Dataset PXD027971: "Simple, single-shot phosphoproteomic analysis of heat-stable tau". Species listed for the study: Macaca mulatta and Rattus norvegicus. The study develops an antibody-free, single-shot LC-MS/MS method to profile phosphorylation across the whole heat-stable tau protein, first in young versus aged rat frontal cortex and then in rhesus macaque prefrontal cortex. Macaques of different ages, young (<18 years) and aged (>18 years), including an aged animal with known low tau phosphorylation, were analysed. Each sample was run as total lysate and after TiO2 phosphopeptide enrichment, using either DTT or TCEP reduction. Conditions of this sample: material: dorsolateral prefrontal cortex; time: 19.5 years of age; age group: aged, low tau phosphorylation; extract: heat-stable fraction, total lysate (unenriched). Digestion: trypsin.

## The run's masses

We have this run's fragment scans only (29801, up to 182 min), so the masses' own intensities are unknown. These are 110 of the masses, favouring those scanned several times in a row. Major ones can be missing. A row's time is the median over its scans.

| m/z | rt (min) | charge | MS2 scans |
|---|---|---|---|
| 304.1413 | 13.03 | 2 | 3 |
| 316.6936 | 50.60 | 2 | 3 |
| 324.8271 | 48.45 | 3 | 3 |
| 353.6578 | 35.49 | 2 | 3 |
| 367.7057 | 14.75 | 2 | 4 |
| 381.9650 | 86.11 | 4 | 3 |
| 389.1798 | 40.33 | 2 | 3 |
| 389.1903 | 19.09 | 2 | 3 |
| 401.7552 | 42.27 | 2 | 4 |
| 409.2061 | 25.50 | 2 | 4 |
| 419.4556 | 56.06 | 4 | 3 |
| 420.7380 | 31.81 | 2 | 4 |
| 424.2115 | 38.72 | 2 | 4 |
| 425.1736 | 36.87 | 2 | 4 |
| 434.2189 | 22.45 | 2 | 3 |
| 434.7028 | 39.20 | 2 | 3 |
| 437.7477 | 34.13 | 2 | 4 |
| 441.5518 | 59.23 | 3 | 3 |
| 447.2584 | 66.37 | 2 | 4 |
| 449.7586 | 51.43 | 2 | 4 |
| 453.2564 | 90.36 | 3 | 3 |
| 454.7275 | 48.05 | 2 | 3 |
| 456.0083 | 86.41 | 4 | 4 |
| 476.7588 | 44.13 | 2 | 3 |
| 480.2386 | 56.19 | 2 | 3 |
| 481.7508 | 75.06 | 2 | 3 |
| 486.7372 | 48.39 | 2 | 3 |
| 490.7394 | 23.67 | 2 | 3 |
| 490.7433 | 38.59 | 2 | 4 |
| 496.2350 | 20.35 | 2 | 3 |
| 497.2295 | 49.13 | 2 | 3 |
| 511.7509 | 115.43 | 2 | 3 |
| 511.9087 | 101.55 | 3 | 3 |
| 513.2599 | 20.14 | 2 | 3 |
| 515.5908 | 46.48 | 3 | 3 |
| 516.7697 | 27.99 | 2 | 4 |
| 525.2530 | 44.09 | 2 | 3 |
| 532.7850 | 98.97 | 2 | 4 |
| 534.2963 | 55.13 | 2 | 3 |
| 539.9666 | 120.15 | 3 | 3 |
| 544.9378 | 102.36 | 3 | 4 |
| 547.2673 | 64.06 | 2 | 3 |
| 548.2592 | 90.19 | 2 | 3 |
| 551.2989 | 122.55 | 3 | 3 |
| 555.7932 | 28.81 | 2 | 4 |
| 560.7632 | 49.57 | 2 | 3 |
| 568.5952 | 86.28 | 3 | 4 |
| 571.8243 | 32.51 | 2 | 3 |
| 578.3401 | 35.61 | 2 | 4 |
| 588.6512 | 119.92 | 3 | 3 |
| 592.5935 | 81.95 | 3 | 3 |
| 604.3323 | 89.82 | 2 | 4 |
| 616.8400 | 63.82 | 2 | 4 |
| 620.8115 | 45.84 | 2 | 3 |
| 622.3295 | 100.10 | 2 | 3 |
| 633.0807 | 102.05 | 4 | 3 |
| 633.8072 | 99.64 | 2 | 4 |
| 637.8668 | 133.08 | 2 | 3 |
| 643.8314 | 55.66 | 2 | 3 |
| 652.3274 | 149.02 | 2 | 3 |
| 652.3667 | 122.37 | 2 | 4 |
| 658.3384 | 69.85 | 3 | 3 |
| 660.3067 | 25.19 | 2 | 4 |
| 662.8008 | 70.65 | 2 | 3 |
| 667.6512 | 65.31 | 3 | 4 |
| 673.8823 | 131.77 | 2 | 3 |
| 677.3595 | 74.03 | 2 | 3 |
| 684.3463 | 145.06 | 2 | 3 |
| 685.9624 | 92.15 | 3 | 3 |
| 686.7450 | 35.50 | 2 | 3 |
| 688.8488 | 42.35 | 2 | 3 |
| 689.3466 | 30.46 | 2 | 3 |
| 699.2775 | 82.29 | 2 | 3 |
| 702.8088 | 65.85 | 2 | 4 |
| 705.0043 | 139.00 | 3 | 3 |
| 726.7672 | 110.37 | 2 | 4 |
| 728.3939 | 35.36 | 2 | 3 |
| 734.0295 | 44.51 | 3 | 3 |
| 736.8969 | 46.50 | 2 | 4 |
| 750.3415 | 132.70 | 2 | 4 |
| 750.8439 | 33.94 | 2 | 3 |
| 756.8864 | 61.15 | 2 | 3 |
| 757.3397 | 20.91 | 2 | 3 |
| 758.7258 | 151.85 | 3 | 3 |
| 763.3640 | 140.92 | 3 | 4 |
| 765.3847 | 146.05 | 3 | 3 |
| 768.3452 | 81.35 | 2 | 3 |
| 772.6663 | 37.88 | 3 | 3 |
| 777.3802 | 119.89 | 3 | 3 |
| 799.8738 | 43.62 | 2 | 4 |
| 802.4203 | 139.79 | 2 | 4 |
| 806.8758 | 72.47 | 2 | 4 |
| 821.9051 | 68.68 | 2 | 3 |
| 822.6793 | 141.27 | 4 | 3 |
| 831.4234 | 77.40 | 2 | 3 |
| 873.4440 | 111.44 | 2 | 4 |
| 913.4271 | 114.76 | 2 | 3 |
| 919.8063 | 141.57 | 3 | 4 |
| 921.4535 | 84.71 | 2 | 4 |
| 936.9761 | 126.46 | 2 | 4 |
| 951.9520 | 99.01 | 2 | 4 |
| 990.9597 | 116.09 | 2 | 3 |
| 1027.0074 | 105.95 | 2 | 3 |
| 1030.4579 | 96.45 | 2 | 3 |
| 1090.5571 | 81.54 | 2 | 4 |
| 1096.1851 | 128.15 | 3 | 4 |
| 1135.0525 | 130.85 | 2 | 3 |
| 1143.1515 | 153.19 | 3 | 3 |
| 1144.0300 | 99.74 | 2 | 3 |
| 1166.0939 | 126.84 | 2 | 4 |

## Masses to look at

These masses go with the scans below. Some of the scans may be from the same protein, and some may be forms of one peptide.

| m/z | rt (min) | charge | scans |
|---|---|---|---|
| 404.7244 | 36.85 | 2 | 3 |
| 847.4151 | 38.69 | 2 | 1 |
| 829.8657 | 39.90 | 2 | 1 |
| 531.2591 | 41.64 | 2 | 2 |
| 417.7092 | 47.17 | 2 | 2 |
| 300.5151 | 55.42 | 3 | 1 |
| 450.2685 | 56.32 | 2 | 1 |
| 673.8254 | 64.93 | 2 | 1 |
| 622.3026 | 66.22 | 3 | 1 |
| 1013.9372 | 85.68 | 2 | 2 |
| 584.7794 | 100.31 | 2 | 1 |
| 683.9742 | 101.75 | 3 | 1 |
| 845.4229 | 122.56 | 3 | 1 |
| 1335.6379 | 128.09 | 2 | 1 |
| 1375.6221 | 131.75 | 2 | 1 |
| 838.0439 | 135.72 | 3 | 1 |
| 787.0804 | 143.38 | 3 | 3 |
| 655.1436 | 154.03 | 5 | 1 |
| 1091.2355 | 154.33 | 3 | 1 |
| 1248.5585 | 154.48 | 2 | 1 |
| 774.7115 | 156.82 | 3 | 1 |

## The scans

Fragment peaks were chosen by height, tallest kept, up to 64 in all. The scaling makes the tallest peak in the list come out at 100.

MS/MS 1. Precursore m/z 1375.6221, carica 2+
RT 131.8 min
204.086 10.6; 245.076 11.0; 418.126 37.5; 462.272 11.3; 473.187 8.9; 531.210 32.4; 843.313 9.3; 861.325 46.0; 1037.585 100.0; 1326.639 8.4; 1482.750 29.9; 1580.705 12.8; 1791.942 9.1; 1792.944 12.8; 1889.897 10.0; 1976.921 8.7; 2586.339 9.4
Possible identities:
1. [Acetyl]-MEDLDQSPLVSSSDS[Phospho]PPRPQPAFK (more likely than not)
2. [Acetyl]-MEDLDQSPLVSSS[Phospho]DSPPRPQPAFK (less likely)
The fragments leave the site open.
From: Reticulon (RTN4, F6UZQ6), if the peptide is right
Identified fragments, taking the likeliest candidate: 245.08 -> internal ED, 418.13 -> b3, 462.27 -> y4, 473.19 -> internal EDLD, 531.21 -> b4, 843.31 -> b7-18, 861.33 -> b7, 1037.59 -> y9, 1326.64 -> prec-98^2, 1580.71 -> y14, 1791.94 -> y17-98, 1792.94 -> y17-98+i, 1889.90 -> y17, 1976.92 -> y18

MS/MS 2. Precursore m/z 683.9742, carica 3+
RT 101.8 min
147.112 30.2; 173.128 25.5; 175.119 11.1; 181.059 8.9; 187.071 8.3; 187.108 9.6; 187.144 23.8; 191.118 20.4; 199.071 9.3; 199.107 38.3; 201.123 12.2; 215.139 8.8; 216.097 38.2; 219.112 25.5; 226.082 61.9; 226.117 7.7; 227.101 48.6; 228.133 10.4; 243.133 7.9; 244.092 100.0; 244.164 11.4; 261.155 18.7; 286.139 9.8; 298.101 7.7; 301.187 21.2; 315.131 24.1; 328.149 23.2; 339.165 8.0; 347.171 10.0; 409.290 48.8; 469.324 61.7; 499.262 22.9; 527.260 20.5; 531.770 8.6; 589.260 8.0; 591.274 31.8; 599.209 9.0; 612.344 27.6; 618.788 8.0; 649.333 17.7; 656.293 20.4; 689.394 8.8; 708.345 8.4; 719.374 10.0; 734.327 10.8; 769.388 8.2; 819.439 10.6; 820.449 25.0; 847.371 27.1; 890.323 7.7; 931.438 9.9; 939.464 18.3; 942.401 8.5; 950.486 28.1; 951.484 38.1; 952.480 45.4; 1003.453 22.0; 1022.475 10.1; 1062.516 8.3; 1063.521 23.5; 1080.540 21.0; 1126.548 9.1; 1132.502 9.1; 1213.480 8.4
Possible identities:
1. ENLPETSFESM[Oxidation]IEHENK (almost certain)
From: Reticulon (RTN4, F6UZQ6)
Identified fragments: 147.11 -> y1, 216.10 -> a2, 226.08 -> b2-18, 244.09 -> b2, 261.16 -> y2, 328.15 -> internal PET, 339.17 -> b3-18, 527.26 -> y4, 656.29 -> y5, 734.33 -> y12^2, 769.39 -> y6, 847.37 -> y14^2, 1003.45 -> y8, 1132.50 -> y9

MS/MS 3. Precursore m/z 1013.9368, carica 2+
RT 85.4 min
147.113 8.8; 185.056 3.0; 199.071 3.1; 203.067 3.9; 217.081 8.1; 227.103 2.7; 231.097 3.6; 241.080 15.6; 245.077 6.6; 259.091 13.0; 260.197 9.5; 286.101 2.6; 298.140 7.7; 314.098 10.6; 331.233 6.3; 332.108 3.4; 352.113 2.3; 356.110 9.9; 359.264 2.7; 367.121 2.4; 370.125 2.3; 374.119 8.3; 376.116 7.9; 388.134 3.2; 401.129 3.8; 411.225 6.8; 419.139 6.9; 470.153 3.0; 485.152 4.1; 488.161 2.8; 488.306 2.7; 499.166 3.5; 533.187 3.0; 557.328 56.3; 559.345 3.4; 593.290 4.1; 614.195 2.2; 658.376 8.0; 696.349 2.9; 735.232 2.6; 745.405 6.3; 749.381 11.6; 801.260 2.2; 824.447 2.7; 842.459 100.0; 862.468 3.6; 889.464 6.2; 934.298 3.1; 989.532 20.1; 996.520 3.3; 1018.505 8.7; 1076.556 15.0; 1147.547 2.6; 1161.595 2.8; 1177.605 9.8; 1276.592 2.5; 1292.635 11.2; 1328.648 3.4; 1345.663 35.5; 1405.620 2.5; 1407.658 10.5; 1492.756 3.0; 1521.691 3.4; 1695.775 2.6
Possible identities:
1. DSESSNDDTSFPSTPEAIK (almost certain)
From: Reticulon (RTN4, F6UZQ6)
Identified fragments: 147.11 -> y1, 185.06 -> b2-18, 199.07 -> internal SE-18, 203.07 -> b2, 217.08 -> internal SE, 227.10 -> internal PE, 260.20 -> y2, 298.14 -> internal PEA, 314.10 -> b3-18, 331.23 -> y3, 332.11 -> b3, 401.13 -> b4-18, 411.23 -> internal PEAI, 419.14 -> b4, 488.16 -> b5-18, 557.33 -> y5, 658.38 -> y6, 735.23 -> b7, 745.41 -> y7, 824.45 -> y8-18, 842.46 -> y8, 934.30 -> b9-17, 989.53 -> y9, 1076.56 -> y10, 1177.61 -> y11, 1292.64 -> y12, 1407.66 -> y13, 1521.69 -> y14, 1695.78 -> y16
Apparently also in the isolation window: EEDEEEEEDDEEEEEEEDSQAEVLK/3 at m/z 1014.38, with 259.09 -> b2, 359.26 -> y3, 374.12 -> b3, 488.31 -> y4, 559.35 -> y5, 889.46 -> y8, 1018.51 -> y9, 1147.55 -> y10, 1276.59 -> y11, 1405.62 -> y12

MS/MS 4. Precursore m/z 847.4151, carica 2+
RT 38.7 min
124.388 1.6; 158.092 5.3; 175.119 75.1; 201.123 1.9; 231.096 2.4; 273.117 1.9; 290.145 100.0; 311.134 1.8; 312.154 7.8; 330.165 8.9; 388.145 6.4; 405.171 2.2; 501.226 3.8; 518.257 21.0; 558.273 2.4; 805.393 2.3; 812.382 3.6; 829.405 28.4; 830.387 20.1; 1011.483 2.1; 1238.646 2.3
Possible identities: no peptide assigned

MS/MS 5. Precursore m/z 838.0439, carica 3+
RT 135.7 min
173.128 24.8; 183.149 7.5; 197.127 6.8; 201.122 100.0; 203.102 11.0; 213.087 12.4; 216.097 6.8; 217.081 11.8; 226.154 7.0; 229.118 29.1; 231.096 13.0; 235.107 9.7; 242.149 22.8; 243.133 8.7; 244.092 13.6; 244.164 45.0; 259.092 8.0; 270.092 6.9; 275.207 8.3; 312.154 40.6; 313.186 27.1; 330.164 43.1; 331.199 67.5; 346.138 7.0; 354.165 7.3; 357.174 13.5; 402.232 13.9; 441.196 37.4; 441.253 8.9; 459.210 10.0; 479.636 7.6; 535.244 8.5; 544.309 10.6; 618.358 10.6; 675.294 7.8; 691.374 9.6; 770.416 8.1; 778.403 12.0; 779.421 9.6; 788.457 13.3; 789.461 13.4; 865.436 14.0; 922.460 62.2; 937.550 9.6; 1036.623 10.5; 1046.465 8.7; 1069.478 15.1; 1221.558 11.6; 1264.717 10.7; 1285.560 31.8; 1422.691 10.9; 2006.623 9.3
Possible identities:
1. DLTEFSELEYSEM[Oxidation]GSSFNVSPK (almost certain)
From: Reticulon (RTN4, F6UZQ6)
Identified fragments: 201.12 -> a2, 203.10 -> internal TE-28, 213.09 -> internal TE-18, 217.08 -> internal SE, 226.15 -> y2-18, 229.12 -> b2, 231.10 -> internal TE, 235.11 -> internal FS, 243.13 -> internal EL, 244.16 -> y2, 312.15 -> b3-18, 313.19 -> y3-18, 330.16 -> b3, 331.20 -> y3, 441.20 -> b4-18, 459.21 -> b4, 535.24 -> y10^2, 544.31 -> y5, 675.29 -> b6-18, 691.37 -> y6, 778.40 -> y7, 865.44 -> y8, 922.46 -> y9, 1046.47 -> b9-18, 1069.48 -> y10, 1285.56 -> y12

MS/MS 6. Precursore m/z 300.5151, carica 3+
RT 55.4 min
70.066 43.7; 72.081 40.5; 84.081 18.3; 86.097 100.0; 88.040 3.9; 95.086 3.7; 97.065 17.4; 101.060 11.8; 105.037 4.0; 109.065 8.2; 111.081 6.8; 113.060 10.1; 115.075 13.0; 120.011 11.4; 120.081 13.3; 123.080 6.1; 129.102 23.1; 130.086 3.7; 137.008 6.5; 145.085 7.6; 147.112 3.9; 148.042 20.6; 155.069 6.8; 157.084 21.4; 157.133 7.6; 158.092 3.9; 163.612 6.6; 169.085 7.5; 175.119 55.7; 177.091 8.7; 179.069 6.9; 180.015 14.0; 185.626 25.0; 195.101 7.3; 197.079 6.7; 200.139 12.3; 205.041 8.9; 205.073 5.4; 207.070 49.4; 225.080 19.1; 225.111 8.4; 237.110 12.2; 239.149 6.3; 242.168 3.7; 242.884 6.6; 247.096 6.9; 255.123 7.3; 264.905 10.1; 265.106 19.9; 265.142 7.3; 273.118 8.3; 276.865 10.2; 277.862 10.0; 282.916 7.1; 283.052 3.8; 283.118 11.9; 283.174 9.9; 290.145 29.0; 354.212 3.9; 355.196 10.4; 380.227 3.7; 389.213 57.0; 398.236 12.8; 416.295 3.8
Possible identities:
1. AKTPLVDR (almost certain)
From: Reticulon (RTN4, F6UZQ6)
Identified fragments: 70.07 -> immonium P, 72.08 -> immonium V, 84.08 -> immonium K-17, 86.10 -> immonium L/I, 88.04 -> immonium D, 158.09 -> y1-17, 175.12 -> y1, 200.14 -> b2, 273.12 -> y2-17, 283.17 -> b3-18, 290.15 -> y2, 380.23 -> b4-18, 389.21 -> y3, 398.24 -> b4

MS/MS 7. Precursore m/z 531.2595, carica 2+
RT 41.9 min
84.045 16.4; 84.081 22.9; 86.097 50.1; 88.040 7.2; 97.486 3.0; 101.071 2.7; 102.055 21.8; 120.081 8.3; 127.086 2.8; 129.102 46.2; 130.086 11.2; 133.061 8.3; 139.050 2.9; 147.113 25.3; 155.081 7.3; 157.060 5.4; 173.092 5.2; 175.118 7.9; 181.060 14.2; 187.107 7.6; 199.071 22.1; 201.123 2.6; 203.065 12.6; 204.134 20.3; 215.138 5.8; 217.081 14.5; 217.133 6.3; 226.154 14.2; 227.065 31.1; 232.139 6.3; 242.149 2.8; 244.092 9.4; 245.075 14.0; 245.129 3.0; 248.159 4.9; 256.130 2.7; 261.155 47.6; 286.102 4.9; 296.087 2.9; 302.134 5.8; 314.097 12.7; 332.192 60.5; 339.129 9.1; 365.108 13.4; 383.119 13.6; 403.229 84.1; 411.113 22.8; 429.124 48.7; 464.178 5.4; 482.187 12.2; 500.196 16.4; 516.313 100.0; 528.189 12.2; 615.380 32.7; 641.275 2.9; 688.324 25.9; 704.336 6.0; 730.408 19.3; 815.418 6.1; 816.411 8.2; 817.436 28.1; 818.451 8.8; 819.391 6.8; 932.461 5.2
Possible identities:
1. EDSDVLAAGGK (almost certain)
From: Reticulon (RTN4, F6UZQ6)
Identified fragments: 84.05 -> immonium E-18, 84.08 -> immonium K-17, 86.10 -> immonium L/I, 88.04 -> immonium D, 102.06 -> a1, 129.10 -> y1-18, 130.09 -> y1-17, 147.11 -> y1, 187.11 -> y2-17, 203.07 -> internal DS, 204.13 -> y2, 217.08 -> a2, 227.07 -> b2-18, 245.08 -> b2, 261.16 -> y3, 302.13 -> internal SDV, 314.10 -> b3-18, 332.19 -> y4, 403.23 -> y5, 429.12 -> b4-18, 516.31 -> y6, 528.19 -> b5-18, 615.38 -> y7, 641.28 -> b6-18, 730.41 -> y8, 817.44 -> y9, 932.46 -> y10

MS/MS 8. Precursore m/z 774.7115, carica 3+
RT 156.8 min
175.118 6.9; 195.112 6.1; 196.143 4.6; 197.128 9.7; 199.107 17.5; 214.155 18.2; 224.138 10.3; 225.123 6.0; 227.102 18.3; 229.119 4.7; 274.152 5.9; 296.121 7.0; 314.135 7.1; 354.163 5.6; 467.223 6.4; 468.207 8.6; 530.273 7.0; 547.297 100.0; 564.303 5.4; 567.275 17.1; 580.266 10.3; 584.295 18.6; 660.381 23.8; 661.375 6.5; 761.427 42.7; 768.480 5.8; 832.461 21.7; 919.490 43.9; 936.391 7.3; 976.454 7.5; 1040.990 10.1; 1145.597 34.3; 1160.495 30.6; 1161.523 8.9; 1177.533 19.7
Possible identities:
1. QLENVLDDLDPESATLPAGFR with a sodium ion in place of a proton (+21.982 Da); the site is not settled (highly likely)
From: Tropomodulin 2 (TMOD2, A0A1D5QAZ4)
Identified fragments: 175.12 -> y1, 199.11 -> internal PE-28, 214.16 -> a2, 224.14 -> b2-18, 225.12 -> b2-17, 227.10 -> internal PE, 229.12 -> internal DL, 274.15 -> y5^2, 296.12 -> internal PES-18, 314.14 -> internal PES, 354.16 -> b3-17, 467.22 -> b4-18, 468.21 -> b4-17, 530.27 -> y5-17, 547.30 -> y5, 567.28 -> b5-17, 584.30 -> b5, 660.38 -> y6, 761.43 -> y7, 832.46 -> y8, 919.49 -> y9, 976.45 -> y18^2, 1040.99 -> y19^2, 1145.60 -> y11, 1160.50 -> b10-17, 1177.53 -> b10

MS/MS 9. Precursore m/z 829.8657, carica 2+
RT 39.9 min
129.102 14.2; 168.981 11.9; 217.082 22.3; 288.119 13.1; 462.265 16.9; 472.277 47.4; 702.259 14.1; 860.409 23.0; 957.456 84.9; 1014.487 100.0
Possible identities:
1. SEANDQGPPGEDSVTR (highly likely)
From: Thioredoxin related transmembrane protein 4 (TMX4, A0A5F8AMV1)
Identified fragments: 217.08 -> b2, 288.12 -> b3, 462.27 -> y4, 702.26 -> b7, 860.41 -> y8, 957.46 -> y9, 1014.49 -> y10

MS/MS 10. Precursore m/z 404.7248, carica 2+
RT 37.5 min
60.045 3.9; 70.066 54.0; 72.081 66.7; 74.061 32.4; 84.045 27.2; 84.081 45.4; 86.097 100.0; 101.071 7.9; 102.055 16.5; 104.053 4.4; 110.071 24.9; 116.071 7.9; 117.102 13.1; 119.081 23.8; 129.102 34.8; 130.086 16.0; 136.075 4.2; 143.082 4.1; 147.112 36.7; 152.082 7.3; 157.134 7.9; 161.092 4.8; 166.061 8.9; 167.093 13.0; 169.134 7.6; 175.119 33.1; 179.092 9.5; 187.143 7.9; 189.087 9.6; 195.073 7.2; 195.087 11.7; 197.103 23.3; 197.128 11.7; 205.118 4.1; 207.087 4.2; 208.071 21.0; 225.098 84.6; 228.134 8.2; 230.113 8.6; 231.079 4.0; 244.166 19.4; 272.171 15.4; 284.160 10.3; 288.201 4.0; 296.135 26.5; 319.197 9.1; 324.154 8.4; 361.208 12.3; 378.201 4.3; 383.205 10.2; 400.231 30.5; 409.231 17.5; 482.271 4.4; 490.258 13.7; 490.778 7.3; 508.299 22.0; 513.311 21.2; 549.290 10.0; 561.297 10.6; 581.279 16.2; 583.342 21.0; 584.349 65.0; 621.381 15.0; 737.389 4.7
Possible identities: unassigned

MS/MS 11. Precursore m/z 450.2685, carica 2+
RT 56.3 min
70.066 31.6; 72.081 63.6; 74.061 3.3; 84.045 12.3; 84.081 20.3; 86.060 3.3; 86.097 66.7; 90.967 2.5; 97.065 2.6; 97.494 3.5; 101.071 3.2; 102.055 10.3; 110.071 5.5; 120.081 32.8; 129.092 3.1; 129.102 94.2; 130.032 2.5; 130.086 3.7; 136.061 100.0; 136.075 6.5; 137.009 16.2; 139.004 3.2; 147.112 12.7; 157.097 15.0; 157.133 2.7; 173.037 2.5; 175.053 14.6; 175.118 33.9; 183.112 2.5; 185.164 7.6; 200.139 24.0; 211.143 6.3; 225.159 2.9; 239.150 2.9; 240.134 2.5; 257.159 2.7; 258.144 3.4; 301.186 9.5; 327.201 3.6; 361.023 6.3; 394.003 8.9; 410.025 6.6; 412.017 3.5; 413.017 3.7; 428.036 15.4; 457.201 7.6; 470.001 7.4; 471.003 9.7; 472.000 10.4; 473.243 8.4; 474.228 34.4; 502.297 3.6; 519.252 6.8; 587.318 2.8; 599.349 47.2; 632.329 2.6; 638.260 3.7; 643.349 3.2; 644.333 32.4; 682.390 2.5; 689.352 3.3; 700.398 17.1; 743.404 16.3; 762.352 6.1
Possible identities:
1. AKTPLVDR (highly likely)
From: Reticulon (RTN4, F6UZQ6)
Identified fragments: 70.07 -> immonium P, 72.08 -> immonium V, 74.06 -> immonium T, 84.08 -> immonium K-17, 86.10 -> immonium L/I, 175.12 -> y1, 183.11 -> b2-17, 200.14 -> b2, 301.19 -> b3, 327.20 -> internal KTP, 502.30 -> y4, 599.35 -> y5, 682.39 -> y6-18, 700.40 -> y6

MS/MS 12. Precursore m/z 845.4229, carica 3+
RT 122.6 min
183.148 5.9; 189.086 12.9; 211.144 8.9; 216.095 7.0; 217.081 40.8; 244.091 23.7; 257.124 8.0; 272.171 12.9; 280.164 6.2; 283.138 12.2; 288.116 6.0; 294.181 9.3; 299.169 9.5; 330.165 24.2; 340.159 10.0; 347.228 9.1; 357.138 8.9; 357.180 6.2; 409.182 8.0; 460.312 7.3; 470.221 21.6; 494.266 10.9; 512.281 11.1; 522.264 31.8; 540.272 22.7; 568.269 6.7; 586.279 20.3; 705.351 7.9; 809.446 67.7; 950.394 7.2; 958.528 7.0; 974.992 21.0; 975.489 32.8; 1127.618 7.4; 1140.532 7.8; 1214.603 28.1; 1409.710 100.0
Possible identities:
1. SEIANAPGGAGSLPC[Carbamidomethyl]TELPHDLSLK (highly likely)
From: Reticulon (RTN4, F6UZQ6)
Identified fragments: 183.15 -> internal LP-28, 189.09 -> a2, 211.14 -> internal LP, 216.10 -> internal AGS, 217.08 -> b2, 257.12 -> internal ANA, 283.14 -> internal NAP, 299.17 -> internal IAN, 330.17 -> b3, 340.16 -> internal NAPG, 347.23 -> y3, 460.31 -> y4, 568.27 -> b6-18, 586.28 -> b6, 705.35 -> y12^2, 809.45 -> y7, 974.99 -> y19^2, 975.49 -> y19^2+i, 1409.71 -> y12

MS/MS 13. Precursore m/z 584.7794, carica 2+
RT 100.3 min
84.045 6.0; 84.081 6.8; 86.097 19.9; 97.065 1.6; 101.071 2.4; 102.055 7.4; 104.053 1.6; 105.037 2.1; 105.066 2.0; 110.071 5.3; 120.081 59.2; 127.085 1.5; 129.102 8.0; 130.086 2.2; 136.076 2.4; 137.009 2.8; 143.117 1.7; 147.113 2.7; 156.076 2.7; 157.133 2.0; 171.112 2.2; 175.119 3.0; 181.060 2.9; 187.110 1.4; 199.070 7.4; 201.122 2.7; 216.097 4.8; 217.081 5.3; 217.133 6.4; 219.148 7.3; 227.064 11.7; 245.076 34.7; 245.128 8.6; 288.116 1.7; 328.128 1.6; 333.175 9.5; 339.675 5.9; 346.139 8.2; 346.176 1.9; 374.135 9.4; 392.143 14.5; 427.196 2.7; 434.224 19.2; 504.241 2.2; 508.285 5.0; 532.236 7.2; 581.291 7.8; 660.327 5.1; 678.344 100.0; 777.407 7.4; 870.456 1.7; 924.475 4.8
Possible identities:
1. EDFVPFTGEK (almost certain)
From: Tropomodulin 2 (TMOD2, A0A1D5QAZ4)
Identified fragments: 84.05 -> immonium E-18, 84.08 -> immonium K-17, 102.06 -> a1, 120.08 -> immonium F, 129.10 -> y1-18, 130.09 -> y1-17, 147.11 -> y1, 217.08 -> a2, 217.13 -> internal PF-28, 227.06 -> b2-18, 245.08 -> b2, 245.13 -> internal PF, 288.12 -> internal TGE, 333.18 -> y3, 339.68 -> y6^2, 346.18 -> internal PFT, 374.14 -> b3-18, 392.14 -> b3, 434.22 -> y4, 532.24 -> internal PFTGE, 581.29 -> y5, 660.33 -> y6-18, 678.34 -> y6, 777.41 -> y7, 924.48 -> y8

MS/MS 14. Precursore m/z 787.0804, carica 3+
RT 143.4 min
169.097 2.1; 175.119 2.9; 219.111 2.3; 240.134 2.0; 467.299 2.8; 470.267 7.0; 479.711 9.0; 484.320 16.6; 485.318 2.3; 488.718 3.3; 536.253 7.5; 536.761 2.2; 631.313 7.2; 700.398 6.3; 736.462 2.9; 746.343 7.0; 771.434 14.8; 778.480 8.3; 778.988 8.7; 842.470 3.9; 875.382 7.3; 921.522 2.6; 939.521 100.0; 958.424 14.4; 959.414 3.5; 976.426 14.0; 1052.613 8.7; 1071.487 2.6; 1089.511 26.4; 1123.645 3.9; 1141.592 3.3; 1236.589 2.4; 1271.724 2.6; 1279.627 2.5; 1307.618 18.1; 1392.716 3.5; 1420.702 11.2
Possible identities:
1. RGSSGSVDETLFALPAASEPVIR (almost certain)
From: Reticulon (RTN4, F6UZQ6)
Identified fragments: 169.10 -> internal PA, 175.12 -> y1, 219.11 -> internal FA, 240.13 -> internal PAA, 467.30 -> y4-17, 470.27 -> y9^2, 479.71 -> b10-18^2, 484.32 -> y4, 488.72 -> b10^2, 536.25 -> b11-18^2, 631.31 -> b7, 700.40 -> y6, 746.34 -> b8, 771.43 -> y7, 842.47 -> y8, 875.38 -> b9, 921.52 -> y9-18, 939.52 -> y9, 958.42 -> b10-18, 959.41 -> b10-17, 976.43 -> b10, 1052.61 -> y10, 1089.51 -> b11, 1123.65 -> y11, 1236.59 -> b12, 1279.63 -> a13, 1307.62 -> b13, 1392.72 -> a14, 1420.70 -> b14

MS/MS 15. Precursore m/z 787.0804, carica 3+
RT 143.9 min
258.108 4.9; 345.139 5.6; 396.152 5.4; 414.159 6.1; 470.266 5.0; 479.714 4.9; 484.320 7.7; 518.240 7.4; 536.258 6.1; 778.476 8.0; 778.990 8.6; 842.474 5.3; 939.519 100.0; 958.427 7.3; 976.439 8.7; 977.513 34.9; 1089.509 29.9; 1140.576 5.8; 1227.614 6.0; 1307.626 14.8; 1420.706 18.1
Same precursor as scan 14. Recurring here: that scan's b10, b11, b13, b14, y4, y8, y9 and y9^2.
Possible identities:
1. RGSSGSVDETLFALPAASEPVIR (highly likely)
From: Reticulon (RTN4, F6UZQ6)
Identified fragments: 470.27 -> y9^2, 479.71 -> b10-18^2, 484.32 -> y4, 536.26 -> b11-18^2, 842.47 -> y8, 939.52 -> y9, 958.43 -> b10-18, 976.44 -> b10, 977.51 -> y19-18^2, 1089.51 -> b11, 1307.63 -> b13, 1420.71 -> b14

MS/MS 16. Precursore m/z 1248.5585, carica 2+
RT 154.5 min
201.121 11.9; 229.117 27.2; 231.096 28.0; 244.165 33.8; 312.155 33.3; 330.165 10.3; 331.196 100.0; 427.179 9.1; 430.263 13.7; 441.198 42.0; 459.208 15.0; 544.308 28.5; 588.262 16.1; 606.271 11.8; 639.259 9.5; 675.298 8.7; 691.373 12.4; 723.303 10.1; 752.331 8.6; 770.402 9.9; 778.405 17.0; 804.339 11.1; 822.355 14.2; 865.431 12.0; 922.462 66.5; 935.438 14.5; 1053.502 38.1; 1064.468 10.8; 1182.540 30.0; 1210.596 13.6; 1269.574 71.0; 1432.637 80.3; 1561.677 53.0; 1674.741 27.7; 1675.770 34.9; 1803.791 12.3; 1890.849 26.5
Against scan 5, this peptide measures about 16.01 Da lighter. The peaks in common include that scan's b4, y2, y3, y5, y6, y7, y8 and y9. Moved by the same mass: that scan's y12 to 1269.57.
Possible identities:
1. DLTEFSELEYSEMGSSFNVSPK (almost certain)
From: Reticulon (RTN4, F6UZQ6)
Identified fragments: 201.12 -> a2, 229.12 -> b2, 231.10 -> internal TE, 244.17 -> y2, 312.16 -> b3-18, 330.17 -> b3, 331.20 -> y3, 430.26 -> y4, 441.20 -> b4-18, 459.21 -> b4, 544.31 -> y5, 588.26 -> b5-18, 606.27 -> b5, 675.30 -> b6-18, 691.37 -> y6, 778.41 -> y7, 804.34 -> b7-18, 822.36 -> b7, 865.43 -> y8, 922.46 -> y9, 935.44 -> b8, 1053.50 -> y10, 1064.47 -> b9, 1182.54 -> y11, 1269.57 -> y12, 1432.64 -> y13, 1561.68 -> y14, 1674.74 -> y15, 1803.79 -> y16, 1890.85 -> y17

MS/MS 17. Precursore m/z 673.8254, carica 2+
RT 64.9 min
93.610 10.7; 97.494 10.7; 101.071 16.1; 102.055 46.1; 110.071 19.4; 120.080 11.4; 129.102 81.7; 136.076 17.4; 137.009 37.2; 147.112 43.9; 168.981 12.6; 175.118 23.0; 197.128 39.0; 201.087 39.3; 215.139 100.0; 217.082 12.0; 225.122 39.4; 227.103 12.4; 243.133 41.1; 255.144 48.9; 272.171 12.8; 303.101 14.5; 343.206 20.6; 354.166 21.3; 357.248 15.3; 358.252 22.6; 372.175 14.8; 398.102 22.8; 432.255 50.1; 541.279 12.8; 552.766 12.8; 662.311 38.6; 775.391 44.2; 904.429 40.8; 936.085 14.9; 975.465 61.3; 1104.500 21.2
Possible identities:
1. ELEAELDDERK (almost certain)
From: Myosin-10 (MYH10, A0A5F7ZJP4)
Identified fragments: 102.06 -> a1, 129.10 -> y1-18, 147.11 -> y1, 201.09 -> internal EA, 215.14 -> a2, 225.12 -> b2-18, 243.13 -> b2, 354.17 -> b3-18, 372.18 -> b3, 432.26 -> y3, 552.77 -> y9^2, 662.31 -> y5, 775.39 -> y6, 904.43 -> y7, 975.47 -> y8, 1104.50 -> y9

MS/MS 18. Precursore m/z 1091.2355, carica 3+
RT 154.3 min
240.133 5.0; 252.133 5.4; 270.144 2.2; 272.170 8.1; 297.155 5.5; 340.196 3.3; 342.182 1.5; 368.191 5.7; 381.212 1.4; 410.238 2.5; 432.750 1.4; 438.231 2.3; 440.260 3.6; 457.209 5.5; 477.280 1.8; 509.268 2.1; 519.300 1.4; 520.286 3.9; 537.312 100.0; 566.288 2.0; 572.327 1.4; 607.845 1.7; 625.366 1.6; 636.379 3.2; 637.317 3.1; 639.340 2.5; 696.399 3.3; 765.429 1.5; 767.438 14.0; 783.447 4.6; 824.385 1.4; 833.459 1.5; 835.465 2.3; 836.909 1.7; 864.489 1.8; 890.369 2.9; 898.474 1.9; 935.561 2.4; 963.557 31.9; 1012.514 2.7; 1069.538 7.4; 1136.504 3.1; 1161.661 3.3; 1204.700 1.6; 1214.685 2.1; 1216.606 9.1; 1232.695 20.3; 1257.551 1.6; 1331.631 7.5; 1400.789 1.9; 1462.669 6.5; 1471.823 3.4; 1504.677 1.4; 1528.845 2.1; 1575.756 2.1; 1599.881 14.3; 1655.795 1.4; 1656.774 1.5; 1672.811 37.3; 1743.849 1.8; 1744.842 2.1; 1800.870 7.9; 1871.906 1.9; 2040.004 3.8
Possible identities:
1. KPAAGLSAAPVPTAPAAGAPLMDFGNDFVPPAPR (almost certain)
From: Reticulon (RTN4, F6UZQ6)
Identified fragments: 240.13 -> internal PAA, 252.13 -> internal PTA-18, 270.14 -> internal PTA, 272.17 -> y2, 297.16 -> internal PAAG, 342.18 -> internal PLM, 368.19 -> internal PAAGA, 410.24 -> internal PAAGL, 432.75 -> b10^2, 438.23 -> internal PTAPA, 440.26 -> y4, 457.21 -> internal PLMD, 509.27 -> internal PTAPAA, 520.29 -> y5-17, 537.31 -> y5, 572.33 -> b13-18^2, 607.85 -> b14-18^2, 625.37 -> b7, 636.38 -> y6, 696.40 -> b8, 767.44 -> b9, 783.45 -> y7, 836.91 -> y15^2, 864.49 -> b10, 898.47 -> y8, 935.56 -> a11, 963.56 -> b11, 1012.51 -> y9, 1069.54 -> y10, 1161.66 -> b13, 1204.70 -> a14, 1214.69 -> b14-18, 1216.61 -> y11, 1232.70 -> b14, 1331.63 -> y12, 1400.79 -> b16, 1462.67 -> y13, 1471.82 -> b17, 1528.85 -> b18, 1575.76 -> y14, 1599.88 -> b19, 1655.80 -> y15-17, 1672.81 -> y15, 1743.85 -> y16, 1744.84 -> y16+i, 1800.87 -> y17, 1871.91 -> y18, 2040.00 -> y20

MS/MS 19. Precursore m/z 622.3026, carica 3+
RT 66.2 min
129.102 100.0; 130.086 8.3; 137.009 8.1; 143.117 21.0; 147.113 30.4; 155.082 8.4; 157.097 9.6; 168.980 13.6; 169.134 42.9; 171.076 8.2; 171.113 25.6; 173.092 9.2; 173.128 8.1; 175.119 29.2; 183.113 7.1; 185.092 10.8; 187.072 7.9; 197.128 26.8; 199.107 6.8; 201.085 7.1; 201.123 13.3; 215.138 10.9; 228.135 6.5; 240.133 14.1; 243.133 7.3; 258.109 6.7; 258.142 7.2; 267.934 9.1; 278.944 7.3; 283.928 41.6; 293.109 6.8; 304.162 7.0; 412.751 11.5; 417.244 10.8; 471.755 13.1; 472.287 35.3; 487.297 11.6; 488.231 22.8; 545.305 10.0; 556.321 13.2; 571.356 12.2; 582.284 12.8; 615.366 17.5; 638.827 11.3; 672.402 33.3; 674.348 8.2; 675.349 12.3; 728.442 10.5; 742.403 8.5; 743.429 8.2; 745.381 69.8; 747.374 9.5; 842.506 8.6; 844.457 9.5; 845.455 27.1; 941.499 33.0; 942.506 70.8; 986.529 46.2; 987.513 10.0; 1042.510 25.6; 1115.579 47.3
Possible identities: unassigned
Part of the spectrum fits: SPSDSSTASTPVAEQIER/3 at m/z 621.30, with 175.12 -> y1, 185.09 -> b2, 304.16 -> y2, 417.24 -> y3, 545.31 -> y4, 674.35 -> y5, 745.38 -> y6, 844.46 -> y7, 941.50 -> y8

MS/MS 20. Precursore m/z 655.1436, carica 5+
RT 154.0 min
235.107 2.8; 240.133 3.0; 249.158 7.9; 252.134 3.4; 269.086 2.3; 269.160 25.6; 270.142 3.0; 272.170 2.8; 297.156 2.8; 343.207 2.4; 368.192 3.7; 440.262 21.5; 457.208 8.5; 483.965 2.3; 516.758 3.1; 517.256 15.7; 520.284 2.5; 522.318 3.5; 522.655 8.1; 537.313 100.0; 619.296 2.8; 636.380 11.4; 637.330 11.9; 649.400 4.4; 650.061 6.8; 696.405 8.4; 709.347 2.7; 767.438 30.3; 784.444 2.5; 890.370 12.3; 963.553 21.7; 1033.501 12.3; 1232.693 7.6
The same neutral mass as scan 18, in a different charge state and at about the same time. Recurring here: that scan's b8, b9, b11, b14, y2, y4, y5 and y6.
Possible identities:
1. KPAAGLSAAPVPTAPAAGAPLMDFGNDFVPPAPR (highly likely)
From: Reticulon (RTN4, F6UZQ6)
Identified fragments: 240.13 -> internal PAA, 252.13 -> internal PTA-18, 269.16 -> y5^2, 270.14 -> internal PTA, 272.17 -> y2, 297.16 -> internal PAAG, 343.21 -> y3, 368.19 -> internal PAAGA, 440.26 -> y4, 457.21 -> internal PLMD, 520.28 -> y5-17, 537.31 -> y5, 636.38 -> y6, 696.41 -> b8, 767.44 -> b9, 963.55 -> b11, 1232.69 -> b14

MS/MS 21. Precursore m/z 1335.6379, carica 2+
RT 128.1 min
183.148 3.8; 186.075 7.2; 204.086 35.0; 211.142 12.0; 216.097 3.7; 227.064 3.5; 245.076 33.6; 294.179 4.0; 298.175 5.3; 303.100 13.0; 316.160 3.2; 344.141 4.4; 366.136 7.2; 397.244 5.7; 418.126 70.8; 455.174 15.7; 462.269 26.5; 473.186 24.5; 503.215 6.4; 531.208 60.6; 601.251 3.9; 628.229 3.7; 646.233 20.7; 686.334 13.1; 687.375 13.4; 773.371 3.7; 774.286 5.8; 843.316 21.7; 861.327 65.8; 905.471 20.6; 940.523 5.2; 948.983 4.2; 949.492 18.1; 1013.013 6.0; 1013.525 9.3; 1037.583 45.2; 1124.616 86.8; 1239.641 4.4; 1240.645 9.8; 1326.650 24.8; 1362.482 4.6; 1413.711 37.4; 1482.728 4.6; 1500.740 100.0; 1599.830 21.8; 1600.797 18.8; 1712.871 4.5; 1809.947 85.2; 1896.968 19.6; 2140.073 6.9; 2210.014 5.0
Possible identities:
1. [Acetyl]-MEDLDQSPLVSSSDSPPRPQPAFK (almost certain)
From: Reticulon (RTN4, F6UZQ6)
Identified fragments: 183.15 -> internal PL-28, 211.14 -> internal PL, 216.10 -> internal QS, 227.06 -> internal ED-18, 245.08 -> internal ED, 294.18 -> y2, 298.18 -> internal SPL, 303.10 -> b2, 344.14 -> internal DLD, 397.24 -> internal SPLV, 418.13 -> b3, 462.27 -> y4, 473.19 -> internal EDLD, 503.22 -> a4, 531.21 -> b4, 628.23 -> b5-18, 646.23 -> b5, 687.38 -> y6, 774.29 -> b6, 843.32 -> b7-18, 861.33 -> b7, 905.47 -> y17^2, 940.52 -> y8, 948.98 -> y18^2, 1013.01 -> y19^2, 1037.58 -> y9, 1124.62 -> y10, 1239.64 -> y11, 1326.65 -> prec-18^2, 1413.71 -> y13, 1482.73 -> y14-18, 1500.74 -> y14, 1599.83 -> y15, 1712.87 -> y16, 1809.95 -> y17, 1896.97 -> y18, 2140.07 -> y20

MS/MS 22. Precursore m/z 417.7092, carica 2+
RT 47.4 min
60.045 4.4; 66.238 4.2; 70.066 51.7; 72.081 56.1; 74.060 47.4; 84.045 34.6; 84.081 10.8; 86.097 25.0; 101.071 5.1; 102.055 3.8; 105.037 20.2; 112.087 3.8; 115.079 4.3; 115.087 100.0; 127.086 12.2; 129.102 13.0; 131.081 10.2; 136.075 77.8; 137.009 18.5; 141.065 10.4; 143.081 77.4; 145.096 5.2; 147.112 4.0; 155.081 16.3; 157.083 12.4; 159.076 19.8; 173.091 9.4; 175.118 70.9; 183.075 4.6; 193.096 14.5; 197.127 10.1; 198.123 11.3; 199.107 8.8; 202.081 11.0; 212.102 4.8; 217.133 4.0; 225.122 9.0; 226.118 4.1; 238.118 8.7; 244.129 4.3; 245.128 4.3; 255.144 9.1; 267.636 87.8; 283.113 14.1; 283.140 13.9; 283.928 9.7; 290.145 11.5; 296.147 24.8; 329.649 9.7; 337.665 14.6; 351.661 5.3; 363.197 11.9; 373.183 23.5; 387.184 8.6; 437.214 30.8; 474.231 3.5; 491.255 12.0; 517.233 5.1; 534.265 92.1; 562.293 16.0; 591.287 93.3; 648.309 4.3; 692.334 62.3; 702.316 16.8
Possible identities:
1. AATGPFDR (almost certain)
From: Tropomodulin 2 (TMOD2, A0A1D5QAZ4)
Identified fragments: 70.07 -> immonium P, 74.06 -> immonium T, 112.09 -> immonium R-17, 115.09 -> a2, 127.09 -> internal GP-28, 131.08 -> internal TG-28, 141.07 -> internal TG-18, 143.08 -> b2, 145.10 -> internal AT-28, 155.08 -> internal GP, 159.08 -> internal TG, 173.09 -> internal AT, 175.12 -> y1, 217.13 -> internal PF-28, 226.12 -> b3-18, 244.13 -> b3, 245.13 -> internal PF, 267.64 -> y4^2, 283.14 -> b4-18, 290.15 -> y2, 296.15 -> y5^2, 337.67 -> y6-18^2, 373.18 -> y7-18^2, 437.21 -> y3, 534.27 -> y4, 591.29 -> y5, 692.33 -> y6

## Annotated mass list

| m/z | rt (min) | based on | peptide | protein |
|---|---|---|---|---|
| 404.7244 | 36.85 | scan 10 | unknown | - |
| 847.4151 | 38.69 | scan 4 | unknown | - |
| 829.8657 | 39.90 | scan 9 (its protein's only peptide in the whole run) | SEANDQGPPGEDSVTR | TMX4 (rests on one peptide) |
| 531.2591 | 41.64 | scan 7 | EDSDVLAAGGK | RTN4 |
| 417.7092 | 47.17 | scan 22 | AATGPFDR | TMOD2 |
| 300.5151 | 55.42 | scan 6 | AKTPLVDR | RTN4 |
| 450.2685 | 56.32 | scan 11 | AKTPLVDR | RTN4 |
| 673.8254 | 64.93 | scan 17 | ELEAELDDERK | MYH10 |
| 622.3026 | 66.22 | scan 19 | unknown | - |
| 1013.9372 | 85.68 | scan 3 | DSESSNDDTSFPSTPEAIK | RTN4 |
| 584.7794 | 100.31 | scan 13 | EDFVPFTGEK | TMOD2 |
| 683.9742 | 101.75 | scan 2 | ENLPETSFESM[Oxidation]IEHENK | RTN4 |
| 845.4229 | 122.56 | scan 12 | SEIANAPGGAGSLPC[Carbamidomethyl]TELPHDLSLK | RTN4 |
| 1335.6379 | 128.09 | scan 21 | [Acetyl]-MEDLDQSPLVSSSDSPPRPQPAFK | RTN4 |
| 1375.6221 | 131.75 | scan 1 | [Acetyl]-MEDLDQSPLVSSSDS[Phospho]PPRPQPAFK (uncertain) | RTN4, if the peptide is right |
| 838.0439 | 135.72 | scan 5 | DLTEFSELEYSEM[Oxidation]GSSFNVSPK | RTN4 |
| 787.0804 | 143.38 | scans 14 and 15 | RGSSGSVDETLFALPAASEPVIR | RTN4 |
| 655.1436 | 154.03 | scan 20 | KPAAGLSAAPVPTAPAAGAPLMDFGNDFVPPAPR | RTN4 |
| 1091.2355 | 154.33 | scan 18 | KPAAGLSAAPVPTAPAAGAPLMDFGNDFVPPAPR | RTN4 |
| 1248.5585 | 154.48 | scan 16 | DLTEFSELEYSEMGSSFNVSPK | RTN4 |
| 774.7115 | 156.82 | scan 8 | QLENVLDDLDPESATLPAGFR and a sodium ion in place of a proton (+21.982 Da), position not fixed by the fragments | TMOD2 |

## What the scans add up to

- Scans 2, 3, 5, 6, 7, 11, 12, 14, 15, 16, 18, 20 and 21: 9 peptides of Reticulon (RTN4, F6UZQ6). These scans cover residues 1-24, 58-91, 179-201, 281-310, 402-412, 438-456, 770-786 and 899-923 of its 1193 residues. Scan 1 may belong here too.
- Scans 8, 13 and 22: 3 peptides of Tropomodulin 2 (TMOD2, A0A1D5QAZ4). These scans cover residues 31-51, 59-66 and 84-93 of its 359 residues.